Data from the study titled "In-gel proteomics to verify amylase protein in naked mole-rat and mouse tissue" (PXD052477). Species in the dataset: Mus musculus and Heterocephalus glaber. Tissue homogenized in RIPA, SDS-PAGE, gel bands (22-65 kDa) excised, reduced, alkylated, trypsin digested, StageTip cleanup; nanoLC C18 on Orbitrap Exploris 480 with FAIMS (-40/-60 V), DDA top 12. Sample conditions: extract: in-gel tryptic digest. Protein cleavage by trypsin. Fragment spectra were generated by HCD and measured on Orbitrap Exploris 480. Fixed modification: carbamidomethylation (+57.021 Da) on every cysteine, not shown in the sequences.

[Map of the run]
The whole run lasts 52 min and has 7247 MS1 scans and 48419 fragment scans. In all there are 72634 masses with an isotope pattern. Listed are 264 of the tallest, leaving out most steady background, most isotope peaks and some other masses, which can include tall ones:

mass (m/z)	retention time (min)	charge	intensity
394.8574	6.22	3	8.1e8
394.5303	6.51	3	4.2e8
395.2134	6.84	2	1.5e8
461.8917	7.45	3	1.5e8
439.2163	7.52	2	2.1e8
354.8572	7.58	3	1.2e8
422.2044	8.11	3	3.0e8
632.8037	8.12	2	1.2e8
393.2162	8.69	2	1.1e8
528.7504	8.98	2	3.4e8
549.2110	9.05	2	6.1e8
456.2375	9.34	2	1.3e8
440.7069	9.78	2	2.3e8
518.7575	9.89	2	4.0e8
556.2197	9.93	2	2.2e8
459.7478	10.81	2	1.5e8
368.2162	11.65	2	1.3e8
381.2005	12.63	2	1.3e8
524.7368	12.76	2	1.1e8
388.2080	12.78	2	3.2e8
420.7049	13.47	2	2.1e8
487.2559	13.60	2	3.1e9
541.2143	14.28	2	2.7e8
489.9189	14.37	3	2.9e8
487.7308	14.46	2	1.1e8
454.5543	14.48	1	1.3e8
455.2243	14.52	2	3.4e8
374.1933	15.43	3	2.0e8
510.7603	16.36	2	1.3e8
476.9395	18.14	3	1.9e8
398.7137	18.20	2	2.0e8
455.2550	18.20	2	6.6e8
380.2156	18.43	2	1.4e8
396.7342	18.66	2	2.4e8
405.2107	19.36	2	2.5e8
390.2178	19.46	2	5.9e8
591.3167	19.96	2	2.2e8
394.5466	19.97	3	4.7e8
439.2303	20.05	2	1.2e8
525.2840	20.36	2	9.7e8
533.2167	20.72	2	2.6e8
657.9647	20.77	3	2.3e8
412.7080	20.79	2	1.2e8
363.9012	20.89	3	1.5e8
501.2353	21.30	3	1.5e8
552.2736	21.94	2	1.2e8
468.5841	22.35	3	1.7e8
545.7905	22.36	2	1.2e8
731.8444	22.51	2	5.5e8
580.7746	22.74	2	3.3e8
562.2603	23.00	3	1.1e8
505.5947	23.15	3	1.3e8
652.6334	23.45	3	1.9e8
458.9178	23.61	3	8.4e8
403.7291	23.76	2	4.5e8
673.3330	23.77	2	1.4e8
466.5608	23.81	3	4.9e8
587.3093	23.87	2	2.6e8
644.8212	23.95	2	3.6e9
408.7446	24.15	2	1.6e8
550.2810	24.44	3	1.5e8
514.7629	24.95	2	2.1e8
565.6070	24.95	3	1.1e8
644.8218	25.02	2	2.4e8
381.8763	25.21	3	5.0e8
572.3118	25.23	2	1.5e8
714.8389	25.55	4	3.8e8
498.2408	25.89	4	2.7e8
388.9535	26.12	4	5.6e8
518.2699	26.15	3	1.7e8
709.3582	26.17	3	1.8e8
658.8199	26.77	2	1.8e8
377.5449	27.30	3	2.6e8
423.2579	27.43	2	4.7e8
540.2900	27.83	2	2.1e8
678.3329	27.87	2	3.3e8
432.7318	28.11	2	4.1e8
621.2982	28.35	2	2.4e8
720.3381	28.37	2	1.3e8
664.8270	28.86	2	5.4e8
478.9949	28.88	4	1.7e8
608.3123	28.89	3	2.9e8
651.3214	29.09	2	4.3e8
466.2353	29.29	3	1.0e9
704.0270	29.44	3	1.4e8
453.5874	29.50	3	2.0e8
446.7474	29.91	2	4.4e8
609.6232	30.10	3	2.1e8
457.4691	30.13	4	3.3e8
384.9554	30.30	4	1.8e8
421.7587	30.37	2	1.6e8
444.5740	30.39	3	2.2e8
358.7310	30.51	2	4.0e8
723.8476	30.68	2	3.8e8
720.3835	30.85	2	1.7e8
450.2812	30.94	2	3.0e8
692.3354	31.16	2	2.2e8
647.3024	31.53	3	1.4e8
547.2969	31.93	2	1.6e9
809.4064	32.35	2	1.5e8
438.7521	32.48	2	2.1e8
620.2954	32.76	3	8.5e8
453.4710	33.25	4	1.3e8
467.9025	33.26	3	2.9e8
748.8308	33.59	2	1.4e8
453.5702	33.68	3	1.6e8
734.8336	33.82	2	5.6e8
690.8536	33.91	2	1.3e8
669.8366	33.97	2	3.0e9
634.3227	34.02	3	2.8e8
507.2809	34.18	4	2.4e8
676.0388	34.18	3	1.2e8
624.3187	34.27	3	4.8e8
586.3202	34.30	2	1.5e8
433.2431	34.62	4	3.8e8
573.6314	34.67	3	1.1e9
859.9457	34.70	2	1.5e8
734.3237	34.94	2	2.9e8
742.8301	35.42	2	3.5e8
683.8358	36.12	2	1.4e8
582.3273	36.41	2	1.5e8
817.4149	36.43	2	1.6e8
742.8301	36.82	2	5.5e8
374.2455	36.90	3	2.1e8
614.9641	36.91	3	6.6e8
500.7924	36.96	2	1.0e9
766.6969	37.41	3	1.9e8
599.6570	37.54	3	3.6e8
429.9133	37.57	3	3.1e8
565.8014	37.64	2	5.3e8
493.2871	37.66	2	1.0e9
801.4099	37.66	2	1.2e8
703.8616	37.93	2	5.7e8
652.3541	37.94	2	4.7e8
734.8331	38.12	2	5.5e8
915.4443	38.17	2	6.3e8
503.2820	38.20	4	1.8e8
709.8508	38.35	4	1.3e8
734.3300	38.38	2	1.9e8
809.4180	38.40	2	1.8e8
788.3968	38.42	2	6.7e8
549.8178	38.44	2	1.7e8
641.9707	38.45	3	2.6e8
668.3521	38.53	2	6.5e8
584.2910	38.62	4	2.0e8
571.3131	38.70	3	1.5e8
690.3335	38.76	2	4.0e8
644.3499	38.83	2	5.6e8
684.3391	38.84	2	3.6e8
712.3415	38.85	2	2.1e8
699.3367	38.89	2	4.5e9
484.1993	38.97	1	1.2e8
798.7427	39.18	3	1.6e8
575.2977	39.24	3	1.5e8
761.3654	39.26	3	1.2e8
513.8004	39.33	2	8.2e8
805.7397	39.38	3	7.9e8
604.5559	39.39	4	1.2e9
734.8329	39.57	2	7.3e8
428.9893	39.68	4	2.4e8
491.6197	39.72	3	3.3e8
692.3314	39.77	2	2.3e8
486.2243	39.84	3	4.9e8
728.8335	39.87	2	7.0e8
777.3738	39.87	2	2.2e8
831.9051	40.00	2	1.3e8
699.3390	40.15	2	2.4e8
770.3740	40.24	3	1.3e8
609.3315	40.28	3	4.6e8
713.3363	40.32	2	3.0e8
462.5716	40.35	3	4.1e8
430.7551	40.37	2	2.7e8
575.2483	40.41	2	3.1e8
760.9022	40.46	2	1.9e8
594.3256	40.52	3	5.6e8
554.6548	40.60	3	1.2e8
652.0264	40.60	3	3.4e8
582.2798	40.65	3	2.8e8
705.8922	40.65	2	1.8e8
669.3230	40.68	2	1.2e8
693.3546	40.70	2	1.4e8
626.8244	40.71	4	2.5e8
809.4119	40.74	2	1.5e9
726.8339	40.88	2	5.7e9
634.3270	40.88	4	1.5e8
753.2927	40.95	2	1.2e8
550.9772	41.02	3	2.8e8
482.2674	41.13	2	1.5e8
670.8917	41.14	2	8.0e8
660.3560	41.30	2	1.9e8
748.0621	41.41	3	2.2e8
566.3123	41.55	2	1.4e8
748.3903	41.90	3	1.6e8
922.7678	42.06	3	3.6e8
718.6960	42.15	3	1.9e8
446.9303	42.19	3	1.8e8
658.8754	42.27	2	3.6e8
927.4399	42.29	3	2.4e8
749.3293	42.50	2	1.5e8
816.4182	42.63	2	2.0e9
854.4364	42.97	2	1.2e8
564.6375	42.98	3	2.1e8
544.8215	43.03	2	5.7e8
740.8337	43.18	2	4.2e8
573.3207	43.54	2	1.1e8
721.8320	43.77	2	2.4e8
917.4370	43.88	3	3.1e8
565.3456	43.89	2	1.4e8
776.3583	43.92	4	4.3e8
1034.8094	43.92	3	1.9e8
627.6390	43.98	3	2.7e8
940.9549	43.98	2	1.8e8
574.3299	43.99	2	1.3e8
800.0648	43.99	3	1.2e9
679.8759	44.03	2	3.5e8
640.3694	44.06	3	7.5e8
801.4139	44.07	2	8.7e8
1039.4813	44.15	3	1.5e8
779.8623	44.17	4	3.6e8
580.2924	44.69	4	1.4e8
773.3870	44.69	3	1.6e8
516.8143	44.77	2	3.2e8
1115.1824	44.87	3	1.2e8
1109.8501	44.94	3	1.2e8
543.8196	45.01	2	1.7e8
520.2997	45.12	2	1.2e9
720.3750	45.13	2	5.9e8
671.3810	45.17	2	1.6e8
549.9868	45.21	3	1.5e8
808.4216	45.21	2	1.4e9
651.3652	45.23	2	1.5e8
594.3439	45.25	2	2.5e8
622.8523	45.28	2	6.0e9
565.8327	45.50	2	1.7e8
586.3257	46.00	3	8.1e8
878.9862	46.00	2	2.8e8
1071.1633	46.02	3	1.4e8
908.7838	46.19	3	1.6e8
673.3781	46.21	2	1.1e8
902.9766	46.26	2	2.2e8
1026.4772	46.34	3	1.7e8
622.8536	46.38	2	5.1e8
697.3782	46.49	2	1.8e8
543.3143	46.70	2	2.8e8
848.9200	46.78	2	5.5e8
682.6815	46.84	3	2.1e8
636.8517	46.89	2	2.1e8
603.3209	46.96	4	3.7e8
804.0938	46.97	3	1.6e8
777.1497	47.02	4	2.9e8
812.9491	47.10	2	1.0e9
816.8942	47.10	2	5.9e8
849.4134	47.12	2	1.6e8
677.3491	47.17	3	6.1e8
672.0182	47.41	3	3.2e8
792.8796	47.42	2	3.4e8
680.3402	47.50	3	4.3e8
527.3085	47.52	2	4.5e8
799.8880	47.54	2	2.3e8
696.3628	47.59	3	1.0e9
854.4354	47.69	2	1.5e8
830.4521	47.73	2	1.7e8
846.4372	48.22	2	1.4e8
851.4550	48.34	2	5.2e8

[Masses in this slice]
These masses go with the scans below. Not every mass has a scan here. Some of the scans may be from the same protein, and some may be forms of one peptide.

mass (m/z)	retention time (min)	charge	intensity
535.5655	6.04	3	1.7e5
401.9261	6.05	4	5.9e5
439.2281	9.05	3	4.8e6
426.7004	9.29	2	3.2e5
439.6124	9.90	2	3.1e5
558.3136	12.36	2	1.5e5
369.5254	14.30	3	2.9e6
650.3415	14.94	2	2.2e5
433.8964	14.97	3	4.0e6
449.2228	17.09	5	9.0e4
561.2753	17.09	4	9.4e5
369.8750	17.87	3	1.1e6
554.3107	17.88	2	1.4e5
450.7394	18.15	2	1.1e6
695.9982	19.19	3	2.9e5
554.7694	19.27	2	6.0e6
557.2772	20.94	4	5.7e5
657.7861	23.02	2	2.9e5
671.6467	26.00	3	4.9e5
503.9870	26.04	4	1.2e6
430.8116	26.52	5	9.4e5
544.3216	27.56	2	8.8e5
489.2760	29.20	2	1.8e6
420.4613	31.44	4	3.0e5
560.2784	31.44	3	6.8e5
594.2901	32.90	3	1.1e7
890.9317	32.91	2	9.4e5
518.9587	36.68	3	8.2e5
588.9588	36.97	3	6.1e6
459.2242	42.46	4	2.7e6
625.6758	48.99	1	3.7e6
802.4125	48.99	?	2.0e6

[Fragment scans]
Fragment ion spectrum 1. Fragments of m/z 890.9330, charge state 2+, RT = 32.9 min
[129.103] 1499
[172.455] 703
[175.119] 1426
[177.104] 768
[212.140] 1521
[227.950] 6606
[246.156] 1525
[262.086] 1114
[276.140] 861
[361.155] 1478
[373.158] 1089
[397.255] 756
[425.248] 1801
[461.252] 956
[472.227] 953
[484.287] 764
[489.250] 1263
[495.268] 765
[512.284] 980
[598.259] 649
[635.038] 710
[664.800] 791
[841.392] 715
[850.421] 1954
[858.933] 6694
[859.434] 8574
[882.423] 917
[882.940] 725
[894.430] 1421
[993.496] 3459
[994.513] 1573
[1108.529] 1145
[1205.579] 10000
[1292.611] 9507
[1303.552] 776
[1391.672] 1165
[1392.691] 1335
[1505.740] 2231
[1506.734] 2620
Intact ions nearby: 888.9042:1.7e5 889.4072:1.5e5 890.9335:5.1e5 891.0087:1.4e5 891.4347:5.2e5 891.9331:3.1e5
Labelled peaks: y1 = 175.119; y2 = 246.156; y7 = 894.430; y8 = 993.496; y9 = 1108.529; y10 = 1205.579; y11 = 1292.611; y12 = 1391.672; y13 = 1505.740; b2 = 276.140; b4 = 489.250; b2-CH4SO = 212.140; b3-NH3 = 373.158; b4-CH4SO = 425.248; b4-NH3 = 472.227; b5-CH4SO = 512.284; a4 = 461.252; prec-CH4SO(2+) = 858.933; prec-NH3(2+) = 882.423; int. M(+15.99)N = 262.086; int. M(+15.99)NV = 361.155; prec-CH4SO(2+) 13C = 859.434; y13 13C = 1506.734
Peptide candidates:
1. KM(+15.99)NVSPDVNYEELAR - confident

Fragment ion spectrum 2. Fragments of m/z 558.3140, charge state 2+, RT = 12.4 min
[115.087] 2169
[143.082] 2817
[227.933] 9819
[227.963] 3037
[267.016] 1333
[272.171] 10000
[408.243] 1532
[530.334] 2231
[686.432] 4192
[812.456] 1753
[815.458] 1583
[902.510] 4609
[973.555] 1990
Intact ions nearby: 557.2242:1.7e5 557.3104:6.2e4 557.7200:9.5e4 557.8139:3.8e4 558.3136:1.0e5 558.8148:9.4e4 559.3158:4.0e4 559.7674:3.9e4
Labelled peaks: y4 = 530.334; y6 = 686.432; y7(2+) = 408.243; y8 = 902.510; y9 = 973.555; b2 = 143.082; a2 = 115.087
Peptide candidates:
1. AAASEGVQVKR - confident

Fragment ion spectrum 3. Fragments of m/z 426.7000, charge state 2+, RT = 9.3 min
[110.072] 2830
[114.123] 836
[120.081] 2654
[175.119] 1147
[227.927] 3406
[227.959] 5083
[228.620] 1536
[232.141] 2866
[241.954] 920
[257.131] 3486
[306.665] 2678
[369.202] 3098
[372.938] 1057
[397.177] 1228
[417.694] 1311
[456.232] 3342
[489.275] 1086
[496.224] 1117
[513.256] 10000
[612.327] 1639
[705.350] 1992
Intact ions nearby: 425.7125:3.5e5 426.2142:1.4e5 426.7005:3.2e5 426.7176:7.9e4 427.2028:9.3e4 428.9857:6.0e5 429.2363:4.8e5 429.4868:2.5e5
Labelled peaks: y1 = 175.119; y2 = 232.141; y3 = 369.202; y4 = 456.232; y4(2+) = 228.620; y5 = 513.256; y5(2+) = 257.131; y6 = 612.327; y6(2+) = 306.665; b4 = 397.177; y5-NH3 = 496.224; prec-H2O(2+) = 417.694; H immonium = 110.072
Peptide candidates:
1. (-17.03)-QEVGSHGR - probable

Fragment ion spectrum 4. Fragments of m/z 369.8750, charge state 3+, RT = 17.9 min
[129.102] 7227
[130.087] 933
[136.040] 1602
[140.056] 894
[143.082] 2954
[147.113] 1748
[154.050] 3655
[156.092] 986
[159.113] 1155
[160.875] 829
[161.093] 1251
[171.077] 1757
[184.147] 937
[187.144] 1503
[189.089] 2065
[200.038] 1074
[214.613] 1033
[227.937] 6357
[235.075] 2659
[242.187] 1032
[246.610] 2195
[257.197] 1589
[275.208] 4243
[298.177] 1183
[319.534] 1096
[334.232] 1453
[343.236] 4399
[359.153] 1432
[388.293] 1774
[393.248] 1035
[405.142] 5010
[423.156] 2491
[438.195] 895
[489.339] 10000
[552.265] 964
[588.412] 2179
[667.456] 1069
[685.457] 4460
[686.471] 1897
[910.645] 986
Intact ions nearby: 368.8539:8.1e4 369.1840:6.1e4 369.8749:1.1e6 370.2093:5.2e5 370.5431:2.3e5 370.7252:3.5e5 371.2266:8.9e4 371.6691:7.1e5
Labelled peaks: y1 = 147.113; y2 = 275.208; y3 = 388.293; y4 = 489.339; y5 = 588.412; y6 = 685.457; y6(2+) = 343.236; b2 = 235.075; b4 = 423.156; y1-H2O = 129.102; y1-NH3 = 130.087; y2-H2O = 257.197; y6-H2O = 667.456; y6-H2O(2+) = 334.232; b2-CH4SO = 171.077; b4-H2O = 405.142; int. ST-CO = 161.093; int. ST = 189.089; int. LK = 242.187; int. TPV = 298.177
Peptide candidates:
1. SM(+15.99)STPVTLKK - confident

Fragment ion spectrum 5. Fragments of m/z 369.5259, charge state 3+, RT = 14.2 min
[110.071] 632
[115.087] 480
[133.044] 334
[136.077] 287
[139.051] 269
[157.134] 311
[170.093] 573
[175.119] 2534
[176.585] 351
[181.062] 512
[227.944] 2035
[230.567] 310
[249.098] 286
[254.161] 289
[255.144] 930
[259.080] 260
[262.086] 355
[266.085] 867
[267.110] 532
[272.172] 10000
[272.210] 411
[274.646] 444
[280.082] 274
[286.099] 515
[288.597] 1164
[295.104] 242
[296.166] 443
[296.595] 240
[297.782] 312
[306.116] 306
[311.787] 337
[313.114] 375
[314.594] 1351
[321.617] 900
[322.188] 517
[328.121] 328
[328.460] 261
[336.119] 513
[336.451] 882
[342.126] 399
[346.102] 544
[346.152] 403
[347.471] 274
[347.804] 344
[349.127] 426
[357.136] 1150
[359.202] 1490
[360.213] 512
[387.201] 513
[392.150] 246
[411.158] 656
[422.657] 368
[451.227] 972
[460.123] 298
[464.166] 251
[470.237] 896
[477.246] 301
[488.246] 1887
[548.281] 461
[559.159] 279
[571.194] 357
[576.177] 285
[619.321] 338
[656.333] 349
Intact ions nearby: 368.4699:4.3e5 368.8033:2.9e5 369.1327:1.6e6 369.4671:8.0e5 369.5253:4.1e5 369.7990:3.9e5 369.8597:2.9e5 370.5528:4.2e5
Labelled peaks: y1 = 175.119; y2 = 272.172; y3 = 359.202; y4 = 488.246; y6 = 656.333; b3 = 322.188; b4 = 451.227; b5 = 548.281; b5(2+) = 274.646; b6 = 619.321; y2-H2O = 254.161; y2-NH3 = 255.144; y4-H2O = 470.237; a2 = 157.134; int. HE-H2O = 249.098; int. HE = 267.110; int. IHEP = 477.246; H immonium = 110.071
Peptide candidates:
1. AIHEPAESPR - confident

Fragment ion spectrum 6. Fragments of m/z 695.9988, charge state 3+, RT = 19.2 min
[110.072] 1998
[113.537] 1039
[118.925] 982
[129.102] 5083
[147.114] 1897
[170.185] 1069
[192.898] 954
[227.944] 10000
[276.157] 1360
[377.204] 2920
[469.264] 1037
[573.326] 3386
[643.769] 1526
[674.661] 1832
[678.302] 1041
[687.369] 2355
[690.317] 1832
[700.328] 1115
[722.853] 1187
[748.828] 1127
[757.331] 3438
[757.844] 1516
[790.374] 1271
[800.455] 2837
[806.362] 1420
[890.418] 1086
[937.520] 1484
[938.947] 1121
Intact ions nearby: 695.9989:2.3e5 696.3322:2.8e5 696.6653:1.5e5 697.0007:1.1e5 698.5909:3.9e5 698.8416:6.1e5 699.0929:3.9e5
Labelled peaks: y1 = 147.114; y2 = 276.157; y3 = 377.204; y5 = 573.326; y6 = 687.369; y7 = 800.455; y8 = 937.520; y8(2+) = 469.264; b10(2+) = 643.769; b12(2+) = 757.331; y1-H2O = 129.102; b12-NH3(2+) = 748.828; prec-NH3(3+) = 690.317; H immonium = 110.072
Peptide candidates:
1. KQEEQM(+15.99)ETEHINPVTEK - probable

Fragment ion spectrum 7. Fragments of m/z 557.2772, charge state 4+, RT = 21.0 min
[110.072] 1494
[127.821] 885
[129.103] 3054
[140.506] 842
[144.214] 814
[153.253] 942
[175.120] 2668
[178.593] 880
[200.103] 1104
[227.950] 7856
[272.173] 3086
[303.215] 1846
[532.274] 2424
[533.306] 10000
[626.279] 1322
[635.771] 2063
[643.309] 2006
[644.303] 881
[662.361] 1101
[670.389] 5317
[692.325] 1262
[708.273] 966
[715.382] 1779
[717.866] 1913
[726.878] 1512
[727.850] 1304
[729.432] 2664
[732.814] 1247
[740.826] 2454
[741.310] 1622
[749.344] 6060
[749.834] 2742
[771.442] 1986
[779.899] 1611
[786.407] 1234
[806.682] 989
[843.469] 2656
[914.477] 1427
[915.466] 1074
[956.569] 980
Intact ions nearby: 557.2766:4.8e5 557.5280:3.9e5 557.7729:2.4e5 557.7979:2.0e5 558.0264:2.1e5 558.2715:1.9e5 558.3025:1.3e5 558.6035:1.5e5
Labelled peaks: y1 = 175.120; y2 = 303.215; y4 = 533.306; y6 = 729.432; y7 = 843.469; y8 = 956.569; y11(2+) = 662.361; y12(2+) = 726.878; b5 = 643.309; b10(2+) = 635.771; b11(2+) = 692.325; b12(2+) = 749.344; y12-H2O(2+) = 717.866; b5-NH3 = 626.279; b12-NH3(2+) = 740.826; H immonium = 110.072
Peptide candidates:
1. KQEEQMETEHINPVTEKR - confident

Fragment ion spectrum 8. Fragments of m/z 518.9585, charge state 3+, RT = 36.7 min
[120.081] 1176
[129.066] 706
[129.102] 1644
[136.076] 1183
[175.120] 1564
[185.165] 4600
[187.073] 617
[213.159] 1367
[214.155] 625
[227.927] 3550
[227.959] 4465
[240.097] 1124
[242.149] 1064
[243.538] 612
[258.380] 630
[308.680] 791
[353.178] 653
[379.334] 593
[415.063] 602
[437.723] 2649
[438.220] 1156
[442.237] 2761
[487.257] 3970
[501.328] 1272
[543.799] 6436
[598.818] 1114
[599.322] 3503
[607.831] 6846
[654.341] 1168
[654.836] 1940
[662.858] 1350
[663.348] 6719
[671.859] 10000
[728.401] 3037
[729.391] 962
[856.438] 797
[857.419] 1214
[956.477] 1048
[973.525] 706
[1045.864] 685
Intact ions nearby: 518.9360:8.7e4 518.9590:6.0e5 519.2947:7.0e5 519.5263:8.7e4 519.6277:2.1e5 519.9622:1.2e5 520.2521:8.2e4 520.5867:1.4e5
Labelled peaks: y1 = 175.120; y4 = 501.328; y5(2+) = 308.680; y7(2+) = 437.723; y8(2+) = 487.257; y9(2+) = 543.799; y10(2+) = 607.831; y11(2+) = 671.859; y12(2+) = 728.401; b2 = 213.159; y5-NH3 = 599.322; y7-H2O = 856.438; y7-NH3 = 857.419; y8-NH3 = 956.477; y10-H2O(2+) = 598.818; y11-H2O(2+) = 662.858; y11-NH3(2+) = 663.348; a2 = 185.165; int. LQ-CO = 214.155; int. LQ = 242.149
Peptide candidates:
1. VLQQLVEEDRIGR - confident

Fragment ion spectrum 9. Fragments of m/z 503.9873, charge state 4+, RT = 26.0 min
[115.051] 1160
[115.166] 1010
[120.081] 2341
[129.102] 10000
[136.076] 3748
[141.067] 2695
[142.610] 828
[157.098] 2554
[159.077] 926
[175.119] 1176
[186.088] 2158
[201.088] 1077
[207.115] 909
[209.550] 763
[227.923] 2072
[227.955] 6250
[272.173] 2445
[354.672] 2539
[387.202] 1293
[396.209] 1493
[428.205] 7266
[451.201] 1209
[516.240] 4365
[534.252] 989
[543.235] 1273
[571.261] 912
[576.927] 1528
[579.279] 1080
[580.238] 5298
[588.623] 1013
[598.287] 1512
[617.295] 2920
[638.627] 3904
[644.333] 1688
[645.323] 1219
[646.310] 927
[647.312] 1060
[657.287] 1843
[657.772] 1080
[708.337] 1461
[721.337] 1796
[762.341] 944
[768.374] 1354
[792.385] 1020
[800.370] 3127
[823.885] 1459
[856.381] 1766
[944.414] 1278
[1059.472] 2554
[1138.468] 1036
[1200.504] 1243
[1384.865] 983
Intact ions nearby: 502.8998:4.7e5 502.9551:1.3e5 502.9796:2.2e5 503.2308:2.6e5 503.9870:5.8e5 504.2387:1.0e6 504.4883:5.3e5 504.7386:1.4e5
Labelled peaks: y1 = 175.119; y3 = 451.201; y4 = 580.238; y5 = 708.337; y5(2+) = 354.672; y6(2+) = 428.205; y8(2+) = 543.235; y9 = 1200.504; y10(2+) = 657.287; y11(2+) = 721.337; y13(2+) = 800.370; y14(3+) = 576.927; y17(3+) = 638.627; b2 = 157.098; y3-CH4SO = 387.202; y4-CH4SO = 516.240; y6-CH4SO(2+) = 396.209; y13-CH4SO(2+) = 768.374; y14-NH3(2+) = 856.381; b12-NH3(2+) = 571.261; a2 = 129.102; int. GG = 115.051; int. GT-H2O = 141.067; int. GT = 159.077; int. GGA = 186.088; int. AE = 201.088; F immonium = 120.081
Peptide candidates:
1. VGGAEGTKLDDDFKEM(+15.99)ER - confident

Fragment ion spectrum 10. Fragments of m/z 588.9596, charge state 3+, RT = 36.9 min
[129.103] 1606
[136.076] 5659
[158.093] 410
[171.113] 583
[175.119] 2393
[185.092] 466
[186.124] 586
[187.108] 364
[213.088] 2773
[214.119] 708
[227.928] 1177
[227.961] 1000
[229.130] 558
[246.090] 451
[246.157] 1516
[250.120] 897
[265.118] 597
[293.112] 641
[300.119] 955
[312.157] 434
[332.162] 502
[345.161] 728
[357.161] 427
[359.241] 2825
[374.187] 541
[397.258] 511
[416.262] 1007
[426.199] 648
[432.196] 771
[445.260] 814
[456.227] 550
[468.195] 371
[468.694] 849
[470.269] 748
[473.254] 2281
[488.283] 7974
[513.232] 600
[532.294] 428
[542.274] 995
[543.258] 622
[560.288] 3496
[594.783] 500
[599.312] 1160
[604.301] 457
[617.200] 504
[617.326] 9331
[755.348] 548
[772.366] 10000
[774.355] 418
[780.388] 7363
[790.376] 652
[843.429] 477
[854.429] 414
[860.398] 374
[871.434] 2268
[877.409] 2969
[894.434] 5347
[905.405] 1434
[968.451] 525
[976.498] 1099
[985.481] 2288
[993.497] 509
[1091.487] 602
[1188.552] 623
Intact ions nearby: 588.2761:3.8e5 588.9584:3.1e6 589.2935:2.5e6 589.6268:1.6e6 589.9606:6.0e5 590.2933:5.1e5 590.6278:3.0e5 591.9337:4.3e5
Relative to scan 1, the neutral mass is about 15.99 Da lighter. Recurring here: that scan's y1, y2, y7 and y8. Moved by the same mass: scan 1's b4 to 473.254.
Labelled peaks: y1 = 175.119; y2 = 246.157; y3 = 359.241; y4 = 488.283; y5 = 617.326; y6 = 780.388; y7 = 894.434; y8 = 993.497; b3 = 374.187; b4 = 473.254; b5 = 560.288; b7 = 772.366; b8 = 871.434; b9 = 985.481; y1-NH3 = 158.093; y2-NH3 = 229.130; y4-H2O = 470.269; y5-H2O = 599.312; y7-NH3 = 877.409; y10-NH3 = 1188.552; y10-NH3(2+) = 594.783; b3-NH3 = 357.161; b4-NH3 = 456.227; b5-H2O = 542.274; b5-NH3 = 543.258; b7-NH3 = 755.348; b9-NH3 = 968.451; a4 = 445.260; a5 = 532.294; int. SP = 185.092; int. NV-CO = 186.124; int. VS = 187.108; int. PD = 213.088; int. NV = 214.119; int. MN = 246.090; int. YE-CO = 265.118; int. YE = 293.112; int. SPD = 300.119; int. PDV = 312.157; int. MNV = 345.161; int. PDVN = 426.199; Y immonium = 136.076
Peptide candidates:
1. KMNVSPDVNYEELAR - confident

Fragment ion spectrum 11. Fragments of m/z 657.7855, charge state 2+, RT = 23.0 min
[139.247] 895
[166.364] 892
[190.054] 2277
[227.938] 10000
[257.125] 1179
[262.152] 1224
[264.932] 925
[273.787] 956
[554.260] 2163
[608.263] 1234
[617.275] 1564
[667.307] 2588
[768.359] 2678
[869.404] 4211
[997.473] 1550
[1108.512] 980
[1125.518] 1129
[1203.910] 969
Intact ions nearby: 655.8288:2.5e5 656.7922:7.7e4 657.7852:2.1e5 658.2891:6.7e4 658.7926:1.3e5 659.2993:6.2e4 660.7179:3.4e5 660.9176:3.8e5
Labelled peaks: y2 = 262.152; y5 = 667.307; y6 = 768.359; y7 = 869.404; y9 = 1125.518; b1 = 190.054; y9-H2O(2+) = 554.260; int. QQ = 257.125
Peptide candidates:
1. (+42.01)-M(+15.99)QQTTFEESR - confident

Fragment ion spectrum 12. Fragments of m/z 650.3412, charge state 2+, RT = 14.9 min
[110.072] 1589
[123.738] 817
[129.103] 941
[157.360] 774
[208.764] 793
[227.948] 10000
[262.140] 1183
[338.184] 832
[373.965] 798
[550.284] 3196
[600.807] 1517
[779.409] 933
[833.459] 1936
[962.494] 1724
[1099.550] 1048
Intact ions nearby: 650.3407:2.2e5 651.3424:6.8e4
Labelled peaks: y2 = 262.140; y7 = 833.459; y8 = 962.494; y9 = 1099.550; y9(2+) = 550.284; y10(2+) = 600.807; b3 = 338.184; b7 = 779.409; y1-H2O = 129.103; H immonium = 110.072
Peptide candidates:
1. VTHELQAMKDK - confident

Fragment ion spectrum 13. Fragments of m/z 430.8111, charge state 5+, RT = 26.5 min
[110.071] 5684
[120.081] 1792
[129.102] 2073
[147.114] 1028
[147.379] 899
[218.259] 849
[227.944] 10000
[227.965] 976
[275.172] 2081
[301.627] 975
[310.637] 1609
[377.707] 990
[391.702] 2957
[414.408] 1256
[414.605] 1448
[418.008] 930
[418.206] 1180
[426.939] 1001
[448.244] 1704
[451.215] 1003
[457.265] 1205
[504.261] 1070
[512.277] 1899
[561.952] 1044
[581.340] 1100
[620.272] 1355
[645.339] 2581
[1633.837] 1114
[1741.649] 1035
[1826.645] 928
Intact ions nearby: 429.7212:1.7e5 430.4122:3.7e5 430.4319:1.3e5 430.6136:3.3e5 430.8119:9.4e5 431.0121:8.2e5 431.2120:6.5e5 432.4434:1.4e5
Labelled peaks: no ion series assigned
Peptide candidates: no reliable match

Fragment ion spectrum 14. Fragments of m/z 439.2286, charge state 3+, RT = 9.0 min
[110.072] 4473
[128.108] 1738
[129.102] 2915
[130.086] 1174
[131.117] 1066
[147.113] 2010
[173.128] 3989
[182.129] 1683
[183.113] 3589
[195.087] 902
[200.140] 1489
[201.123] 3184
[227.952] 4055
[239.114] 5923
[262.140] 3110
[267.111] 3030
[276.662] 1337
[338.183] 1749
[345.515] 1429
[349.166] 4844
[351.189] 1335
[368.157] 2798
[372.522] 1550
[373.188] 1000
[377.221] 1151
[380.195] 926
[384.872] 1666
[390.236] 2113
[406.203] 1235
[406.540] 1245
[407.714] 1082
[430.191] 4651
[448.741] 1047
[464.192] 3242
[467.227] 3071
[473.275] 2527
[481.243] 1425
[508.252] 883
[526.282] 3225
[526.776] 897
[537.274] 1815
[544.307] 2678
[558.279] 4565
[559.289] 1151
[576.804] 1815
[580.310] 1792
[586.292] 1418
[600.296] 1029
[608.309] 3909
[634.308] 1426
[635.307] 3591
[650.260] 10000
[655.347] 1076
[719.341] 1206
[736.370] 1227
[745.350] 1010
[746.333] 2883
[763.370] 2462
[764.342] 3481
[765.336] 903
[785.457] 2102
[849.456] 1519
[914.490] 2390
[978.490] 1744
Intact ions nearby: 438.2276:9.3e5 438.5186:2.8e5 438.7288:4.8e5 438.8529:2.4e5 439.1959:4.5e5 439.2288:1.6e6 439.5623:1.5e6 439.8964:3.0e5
Relative to scan 12, the neutral mass is about 16.00 Da heavier. Shared peaks include that scan's b3 and y2. Moved by the same mass, divided by the ion's charge: that scan's y7 to 849.456, y8 to 978.490, y9(2+) to 558.279.
Labelled peaks: y1 = 147.113; y2 = 262.140; y3 = 390.236; y4 = 537.274; y5 = 608.309; y6 = 736.370; y7 = 849.456; y8 = 978.490; y9(2+) = 558.279; y9(3+) = 372.522; y10(3+) = 406.203; b2 = 201.123; b3 = 338.183; b4 = 467.227; b5 = 580.310; y1-H2O = 129.102; y1-NH3 = 130.086; y4-CH4SO = 473.275; y5-CH4SO = 544.307; y6-NH3 = 719.341; y7-CH4SO = 785.457; y8-CH4SO = 914.490; y8-NH3(2+) = 481.243; y9-CH4SO(2+) = 526.282; y10-NH3(2+) = 600.296; b2-H2O = 183.113; a2 = 173.128; int. THE = 368.157; int. HEL = 380.195; int. HELQ = 508.252; H immonium = 110.072; y10(3+) 13C = 406.540
Peptide candidates:
1. VTHELQAM(+15.99)KDK - confident

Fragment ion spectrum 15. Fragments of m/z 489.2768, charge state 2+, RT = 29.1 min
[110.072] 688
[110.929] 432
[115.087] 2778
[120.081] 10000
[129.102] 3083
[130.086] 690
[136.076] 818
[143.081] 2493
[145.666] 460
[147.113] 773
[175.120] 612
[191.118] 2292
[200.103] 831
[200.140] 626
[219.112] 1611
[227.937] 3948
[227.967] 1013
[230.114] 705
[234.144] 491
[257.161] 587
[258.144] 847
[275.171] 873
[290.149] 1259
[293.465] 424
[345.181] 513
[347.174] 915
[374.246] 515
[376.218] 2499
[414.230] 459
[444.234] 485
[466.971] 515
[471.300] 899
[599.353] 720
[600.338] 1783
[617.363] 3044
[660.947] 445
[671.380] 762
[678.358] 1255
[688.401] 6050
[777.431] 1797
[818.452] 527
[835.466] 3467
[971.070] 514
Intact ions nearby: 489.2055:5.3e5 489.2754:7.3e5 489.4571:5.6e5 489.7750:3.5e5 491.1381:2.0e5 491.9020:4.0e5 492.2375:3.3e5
Labelled peaks: y1 = 147.113; y2 = 275.171; y3 = 376.218; y5 = 617.363; y6 = 688.401; y7 = 835.466; b2 = 143.081; b3 = 290.149; y1-H2O = 129.102; y1-NH3 = 130.086; y2-H2O = 257.161; y2-NH3 = 258.144; y5-H2O = 599.353; y5-NH3 = 600.338; a2 = 115.087; int. AF-CO = 191.118; int. AQ = 200.103; int. AF = 219.112; int. TQ = 230.114; int. FAQ = 347.174; F immonium = 120.081
Peptide candidates:
1. AAFAQLTQK - confident

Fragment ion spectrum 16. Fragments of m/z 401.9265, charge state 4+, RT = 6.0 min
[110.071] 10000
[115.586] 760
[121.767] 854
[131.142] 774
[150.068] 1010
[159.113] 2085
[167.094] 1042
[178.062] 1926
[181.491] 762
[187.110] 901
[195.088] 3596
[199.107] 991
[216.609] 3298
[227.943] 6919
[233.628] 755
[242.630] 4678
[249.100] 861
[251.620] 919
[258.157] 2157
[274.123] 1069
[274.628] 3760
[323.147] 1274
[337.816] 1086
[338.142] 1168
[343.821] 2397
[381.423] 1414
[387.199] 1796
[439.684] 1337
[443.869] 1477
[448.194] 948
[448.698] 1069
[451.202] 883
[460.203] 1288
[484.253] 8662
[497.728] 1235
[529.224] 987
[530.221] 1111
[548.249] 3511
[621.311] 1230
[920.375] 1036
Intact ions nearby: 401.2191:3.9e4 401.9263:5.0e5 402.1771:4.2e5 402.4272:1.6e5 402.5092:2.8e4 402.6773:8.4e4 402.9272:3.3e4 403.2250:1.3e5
Labelled peaks: y3 = 451.202; y4 = 548.249; y4(2+) = 274.628; b2 = 195.088; b3 = 323.147; b4 = 460.203; b5(2+) = 274.123; b8 = 920.375; b9(2+) = 529.224; y2-CH4SO = 258.157; y3-CH4SO = 387.199; y4-CH4SO = 484.253; y4-CH4SO(2+) = 242.630; y5-CH4SO = 621.311; a2 = 167.094; H immonium = 110.071
Peptide candidates:
1. GHQHSVCNHPEM(+15.99)R - confident

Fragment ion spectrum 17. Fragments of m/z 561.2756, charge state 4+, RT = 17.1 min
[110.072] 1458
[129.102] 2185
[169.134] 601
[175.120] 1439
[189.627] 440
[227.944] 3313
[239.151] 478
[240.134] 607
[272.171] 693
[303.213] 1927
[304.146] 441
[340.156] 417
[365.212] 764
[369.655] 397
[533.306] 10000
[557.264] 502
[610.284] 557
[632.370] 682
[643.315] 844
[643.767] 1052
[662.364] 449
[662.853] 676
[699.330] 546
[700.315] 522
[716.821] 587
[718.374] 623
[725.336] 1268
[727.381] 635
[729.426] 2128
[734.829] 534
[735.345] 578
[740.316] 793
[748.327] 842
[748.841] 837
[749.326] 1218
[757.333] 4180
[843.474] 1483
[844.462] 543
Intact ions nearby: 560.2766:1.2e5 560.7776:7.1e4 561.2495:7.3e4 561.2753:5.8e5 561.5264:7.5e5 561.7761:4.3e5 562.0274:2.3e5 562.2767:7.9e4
Compared with scan 7, this peptide measures about 15.99 Da heavier. Shared peaks include that scan's b5, y1, y2, y4, y6, y7 and y11(2+). Shifted by that mass, divided by the ion's charge: scan 7's b10(2+) to 643.767, b11(2+) to 700.315, b12(2+) to 757.333.
Labelled peaks: y1 = 175.120; y2 = 303.213; y4 = 533.306; y5 = 632.370; y6 = 729.426; y6(2+) = 365.212; y7 = 843.474; y11(2+) = 662.364; b5 = 643.315; b10(2+) = 643.767; b11(2+) = 700.315; b12(2+) = 757.333; y12-NH3(2+) = 718.374; b2-H2O = 239.151; b2-NH3 = 240.134; b12-H2O(2+) = 748.327; H immonium = 110.072
Peptide candidates:
1. KQEEQM(+15.99)ETEHINPVTEKR - confident

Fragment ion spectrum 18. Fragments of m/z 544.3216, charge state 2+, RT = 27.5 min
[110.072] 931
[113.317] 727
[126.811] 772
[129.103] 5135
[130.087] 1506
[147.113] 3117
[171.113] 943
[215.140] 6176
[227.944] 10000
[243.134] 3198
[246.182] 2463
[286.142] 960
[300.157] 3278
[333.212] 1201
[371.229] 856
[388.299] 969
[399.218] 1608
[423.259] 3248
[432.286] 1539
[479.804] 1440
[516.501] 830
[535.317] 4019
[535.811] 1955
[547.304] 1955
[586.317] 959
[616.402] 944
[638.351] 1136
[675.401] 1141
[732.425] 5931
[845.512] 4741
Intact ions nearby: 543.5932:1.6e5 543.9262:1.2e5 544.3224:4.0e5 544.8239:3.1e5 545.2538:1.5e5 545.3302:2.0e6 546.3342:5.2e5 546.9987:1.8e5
Labelled peaks: y1 = 147.113; y2 = 246.182; y3 = 333.212; y4 = 432.286; y5 = 547.304; y6 = 675.401; y7 = 732.425; y8 = 845.512; y8(2+) = 423.259; y9(2+) = 479.804; b2 = 243.134; y1-H2O = 129.103; y1-NH3 = 130.087; b6-H2O = 638.351; a2 = 215.140; prec-H2O(2+) = 535.317; prec-NH3(2+) = 535.811; int. LG = 171.113
Peptide candidates:
1. ELLGKDVSVK - confident

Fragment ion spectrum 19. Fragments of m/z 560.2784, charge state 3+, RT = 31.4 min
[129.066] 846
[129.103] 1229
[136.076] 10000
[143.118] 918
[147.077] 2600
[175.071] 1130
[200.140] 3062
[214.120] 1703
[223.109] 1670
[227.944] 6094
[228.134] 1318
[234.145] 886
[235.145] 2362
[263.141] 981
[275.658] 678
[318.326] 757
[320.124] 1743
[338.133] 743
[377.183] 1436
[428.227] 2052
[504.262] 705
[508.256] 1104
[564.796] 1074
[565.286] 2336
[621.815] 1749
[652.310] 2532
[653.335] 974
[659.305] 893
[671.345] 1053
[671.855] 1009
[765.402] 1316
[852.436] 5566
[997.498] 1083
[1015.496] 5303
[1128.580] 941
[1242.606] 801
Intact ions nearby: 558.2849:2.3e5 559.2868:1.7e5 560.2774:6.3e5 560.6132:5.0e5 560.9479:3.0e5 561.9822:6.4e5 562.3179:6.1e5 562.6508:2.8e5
Labelled peaks: y2 = 234.145; y4 = 428.227; y5 = 565.286; y6 = 652.310; y7 = 765.402; y8 = 852.436; y9 = 1015.496; y9(2+) = 508.256; y10 = 1128.580; y10(2+) = 564.796; y11 = 1242.606; y11(2+) = 621.815; y12(2+) = 671.345; b2 = 175.071; b3 = 338.133; y1-H2O = 129.103; y9-H2O = 997.498; b3-H2O = 320.124; a2 = 147.077; int. NL-CO = 200.140; int. VN = 214.120; int. NL = 228.134; int. YV-CO = 235.145; int. YV = 263.141; int. YVN = 377.183; Y immonium = 136.076
Peptide candidates:
1. SSYVNLYSISHGHSK - confident

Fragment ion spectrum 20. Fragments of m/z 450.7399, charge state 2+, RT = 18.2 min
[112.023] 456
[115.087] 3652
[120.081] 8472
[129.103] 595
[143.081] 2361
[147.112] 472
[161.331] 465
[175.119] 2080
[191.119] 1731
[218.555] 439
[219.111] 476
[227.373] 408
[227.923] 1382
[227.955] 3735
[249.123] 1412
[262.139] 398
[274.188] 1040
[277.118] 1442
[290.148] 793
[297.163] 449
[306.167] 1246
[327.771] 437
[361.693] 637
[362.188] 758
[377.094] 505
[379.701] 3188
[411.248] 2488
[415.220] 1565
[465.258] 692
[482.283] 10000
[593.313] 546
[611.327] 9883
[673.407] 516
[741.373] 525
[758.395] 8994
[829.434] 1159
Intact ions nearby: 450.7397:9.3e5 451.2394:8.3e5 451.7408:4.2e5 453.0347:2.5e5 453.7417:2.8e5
Labelled peaks: y1 = 175.119; y2 = 274.188; y3 = 411.248; y4 = 482.283; y5 = 611.327; y5(2+) = 306.167; y6 = 758.395; y6(2+) = 379.701; y7 = 829.434; y7(2+) = 415.220; b2 = 143.081; b3 = 290.148; y4-NH3 = 465.258; y5-H2O = 593.313; y5-H2O(2+) = 297.163; y6-NH3 = 741.373; a2 = 115.087; int. AF-CO = 191.119; int. AF = 219.111; int. FE-CO = 249.123; int. FE = 277.118; F immonium = 120.081
Peptide candidates:
1. AAFEAHVR - confident

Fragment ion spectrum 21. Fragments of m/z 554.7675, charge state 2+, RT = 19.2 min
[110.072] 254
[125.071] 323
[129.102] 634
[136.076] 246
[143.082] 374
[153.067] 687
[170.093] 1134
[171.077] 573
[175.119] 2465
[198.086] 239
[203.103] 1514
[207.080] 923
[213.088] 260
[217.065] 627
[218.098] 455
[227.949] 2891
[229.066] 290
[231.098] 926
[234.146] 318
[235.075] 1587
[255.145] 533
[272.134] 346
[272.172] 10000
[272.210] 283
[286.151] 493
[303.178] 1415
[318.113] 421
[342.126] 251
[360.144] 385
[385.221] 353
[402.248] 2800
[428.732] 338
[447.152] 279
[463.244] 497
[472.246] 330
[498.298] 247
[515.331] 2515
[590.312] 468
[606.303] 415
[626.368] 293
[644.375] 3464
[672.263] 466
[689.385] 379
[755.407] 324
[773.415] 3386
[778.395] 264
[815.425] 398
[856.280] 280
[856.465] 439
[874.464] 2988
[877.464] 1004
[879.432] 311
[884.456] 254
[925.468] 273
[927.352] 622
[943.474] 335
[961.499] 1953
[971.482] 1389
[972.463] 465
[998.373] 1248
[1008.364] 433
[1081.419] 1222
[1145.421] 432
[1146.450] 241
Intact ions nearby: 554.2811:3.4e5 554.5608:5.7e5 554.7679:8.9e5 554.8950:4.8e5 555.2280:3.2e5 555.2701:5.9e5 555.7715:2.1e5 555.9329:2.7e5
Labelled peaks: y1 = 175.119; y2 = 303.178; y3 = 402.248; y4 = 515.331; y5 = 644.375; y6 = 773.415; y7 = 874.464; y8 = 961.499; b2 = 235.075; y2-NH3 = 286.151; y3-NH3 = 385.221; y4-NH3 = 498.298; y5-H2O = 626.368; y6-H2O = 755.407; y7-H2O = 856.465; y7-H2O(2+) = 428.732; y8-H2O(2+) = 472.246; b2-CH4SO = 171.077; b2-H2O = 217.065; b3-H2O = 318.113; b4-H2O = 447.152; a2 = 207.080; int. TE-CO = 203.103; int. TE-H2O = 213.088; int. TE = 231.098; int. TEE = 360.144
Peptide candidates:
1. M(+15.99)STEEIVQR - confident

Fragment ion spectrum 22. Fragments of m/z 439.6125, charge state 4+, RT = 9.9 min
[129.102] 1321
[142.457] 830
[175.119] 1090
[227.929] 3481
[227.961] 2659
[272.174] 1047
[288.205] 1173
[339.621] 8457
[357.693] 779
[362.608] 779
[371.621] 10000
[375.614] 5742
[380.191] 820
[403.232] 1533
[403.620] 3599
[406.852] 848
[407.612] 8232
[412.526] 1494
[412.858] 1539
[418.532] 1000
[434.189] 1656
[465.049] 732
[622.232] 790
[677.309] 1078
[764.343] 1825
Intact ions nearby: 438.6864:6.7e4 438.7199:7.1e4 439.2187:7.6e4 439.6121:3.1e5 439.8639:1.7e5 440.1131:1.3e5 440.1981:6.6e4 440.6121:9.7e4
Labelled peaks: no ion series assigned
Peptide candidates: no confident match

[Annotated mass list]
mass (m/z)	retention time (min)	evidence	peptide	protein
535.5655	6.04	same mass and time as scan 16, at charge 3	GHQHSVCNHPEM(+15.99)R	Znf365
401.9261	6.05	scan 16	GHQHSVCNHPEM(+15.99)R	Znf365
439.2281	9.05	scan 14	VTHELQAM(+15.99)KDK	Psmc3
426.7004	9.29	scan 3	(-17.03)-QEVGSHGR	Sars1
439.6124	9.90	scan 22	unlabelled	-
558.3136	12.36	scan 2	AAASEGVQVKR	Mecp2
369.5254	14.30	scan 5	AIHEPAESPR	Znf365
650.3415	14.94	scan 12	VTHELQAMKDK	Psmc3
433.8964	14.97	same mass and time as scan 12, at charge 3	VTHELQAMKDK	Psmc3
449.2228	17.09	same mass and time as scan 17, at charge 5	KQEEQM(+15.99)ETEHINPVTEKR	Psip1
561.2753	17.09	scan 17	KQEEQM(+15.99)ETEHINPVTEKR	Psip1
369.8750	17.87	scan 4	SM(+15.99)STPVTLKK	Acot9 (or a close relative)
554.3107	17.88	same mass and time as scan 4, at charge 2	SM(+15.99)STPVTLKK	Acot9 (or a close relative)
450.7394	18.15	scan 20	AAFEAHVR	Znf365
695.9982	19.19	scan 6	KQEEQM(+15.99)ETEHINPVTEK	Psip1
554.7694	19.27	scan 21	M(+15.99)STEEIVQR	Psmc3
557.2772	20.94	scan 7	KQEEQMETEHINPVTEKR	Psip1
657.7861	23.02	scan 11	(+42.01)-M(+15.99)QQTTFEESR	Znf365
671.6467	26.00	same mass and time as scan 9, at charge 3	VGGAEGTKLDDDFKEM(+15.99)ER	Sh3gl2
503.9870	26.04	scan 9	VGGAEGTKLDDDFKEM(+15.99)ER	Sh3gl2
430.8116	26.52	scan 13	unlabelled	-
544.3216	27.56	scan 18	ELLGKDVSVK	Syt13
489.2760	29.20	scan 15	AAFAQLTQK	Znf365
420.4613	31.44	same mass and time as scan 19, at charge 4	SSYVNLYSISHGHSK	Znf365
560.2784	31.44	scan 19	SSYVNLYSISHGHSK	Znf365
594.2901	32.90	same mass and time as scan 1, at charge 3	KM(+15.99)NVSPDVNYEELAR	Psmc3
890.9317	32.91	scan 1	KM(+15.99)NVSPDVNYEELAR	Psmc3
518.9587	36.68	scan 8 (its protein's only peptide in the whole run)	VLQQLVEEDRIGR	Prrt2 (rests on one peptide)
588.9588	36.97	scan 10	KMNVSPDVNYEELAR	Psmc3
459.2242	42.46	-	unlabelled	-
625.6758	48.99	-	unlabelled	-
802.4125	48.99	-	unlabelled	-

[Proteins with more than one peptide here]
- Scans 1, 10, 12, 14 and 21: 3 peptides of 26S proteasome regulatory subunit 6A (Psmc3, O88685, Mus musculus). These scans cover residues 39-47, 65-75 and 375-389 of its 442 residues.
- Scans 5, 11, 15, 16, 19 and 20: 6 peptides of Protein ZNF365 (Znf365, Q8BG89, Mus musculus). These scans cover residues 1-10, 97-111, 156-163, 200-208, 325-337 and 363-372 of its 408 residues.
- Scans 6, 7 and 17: 2 peptides of PC4 and SFRS1-interacting protein (Psip1, A0AAX6QR25, Heterocephalus glaber). These scans cover residues 316-333 of its 350 residues.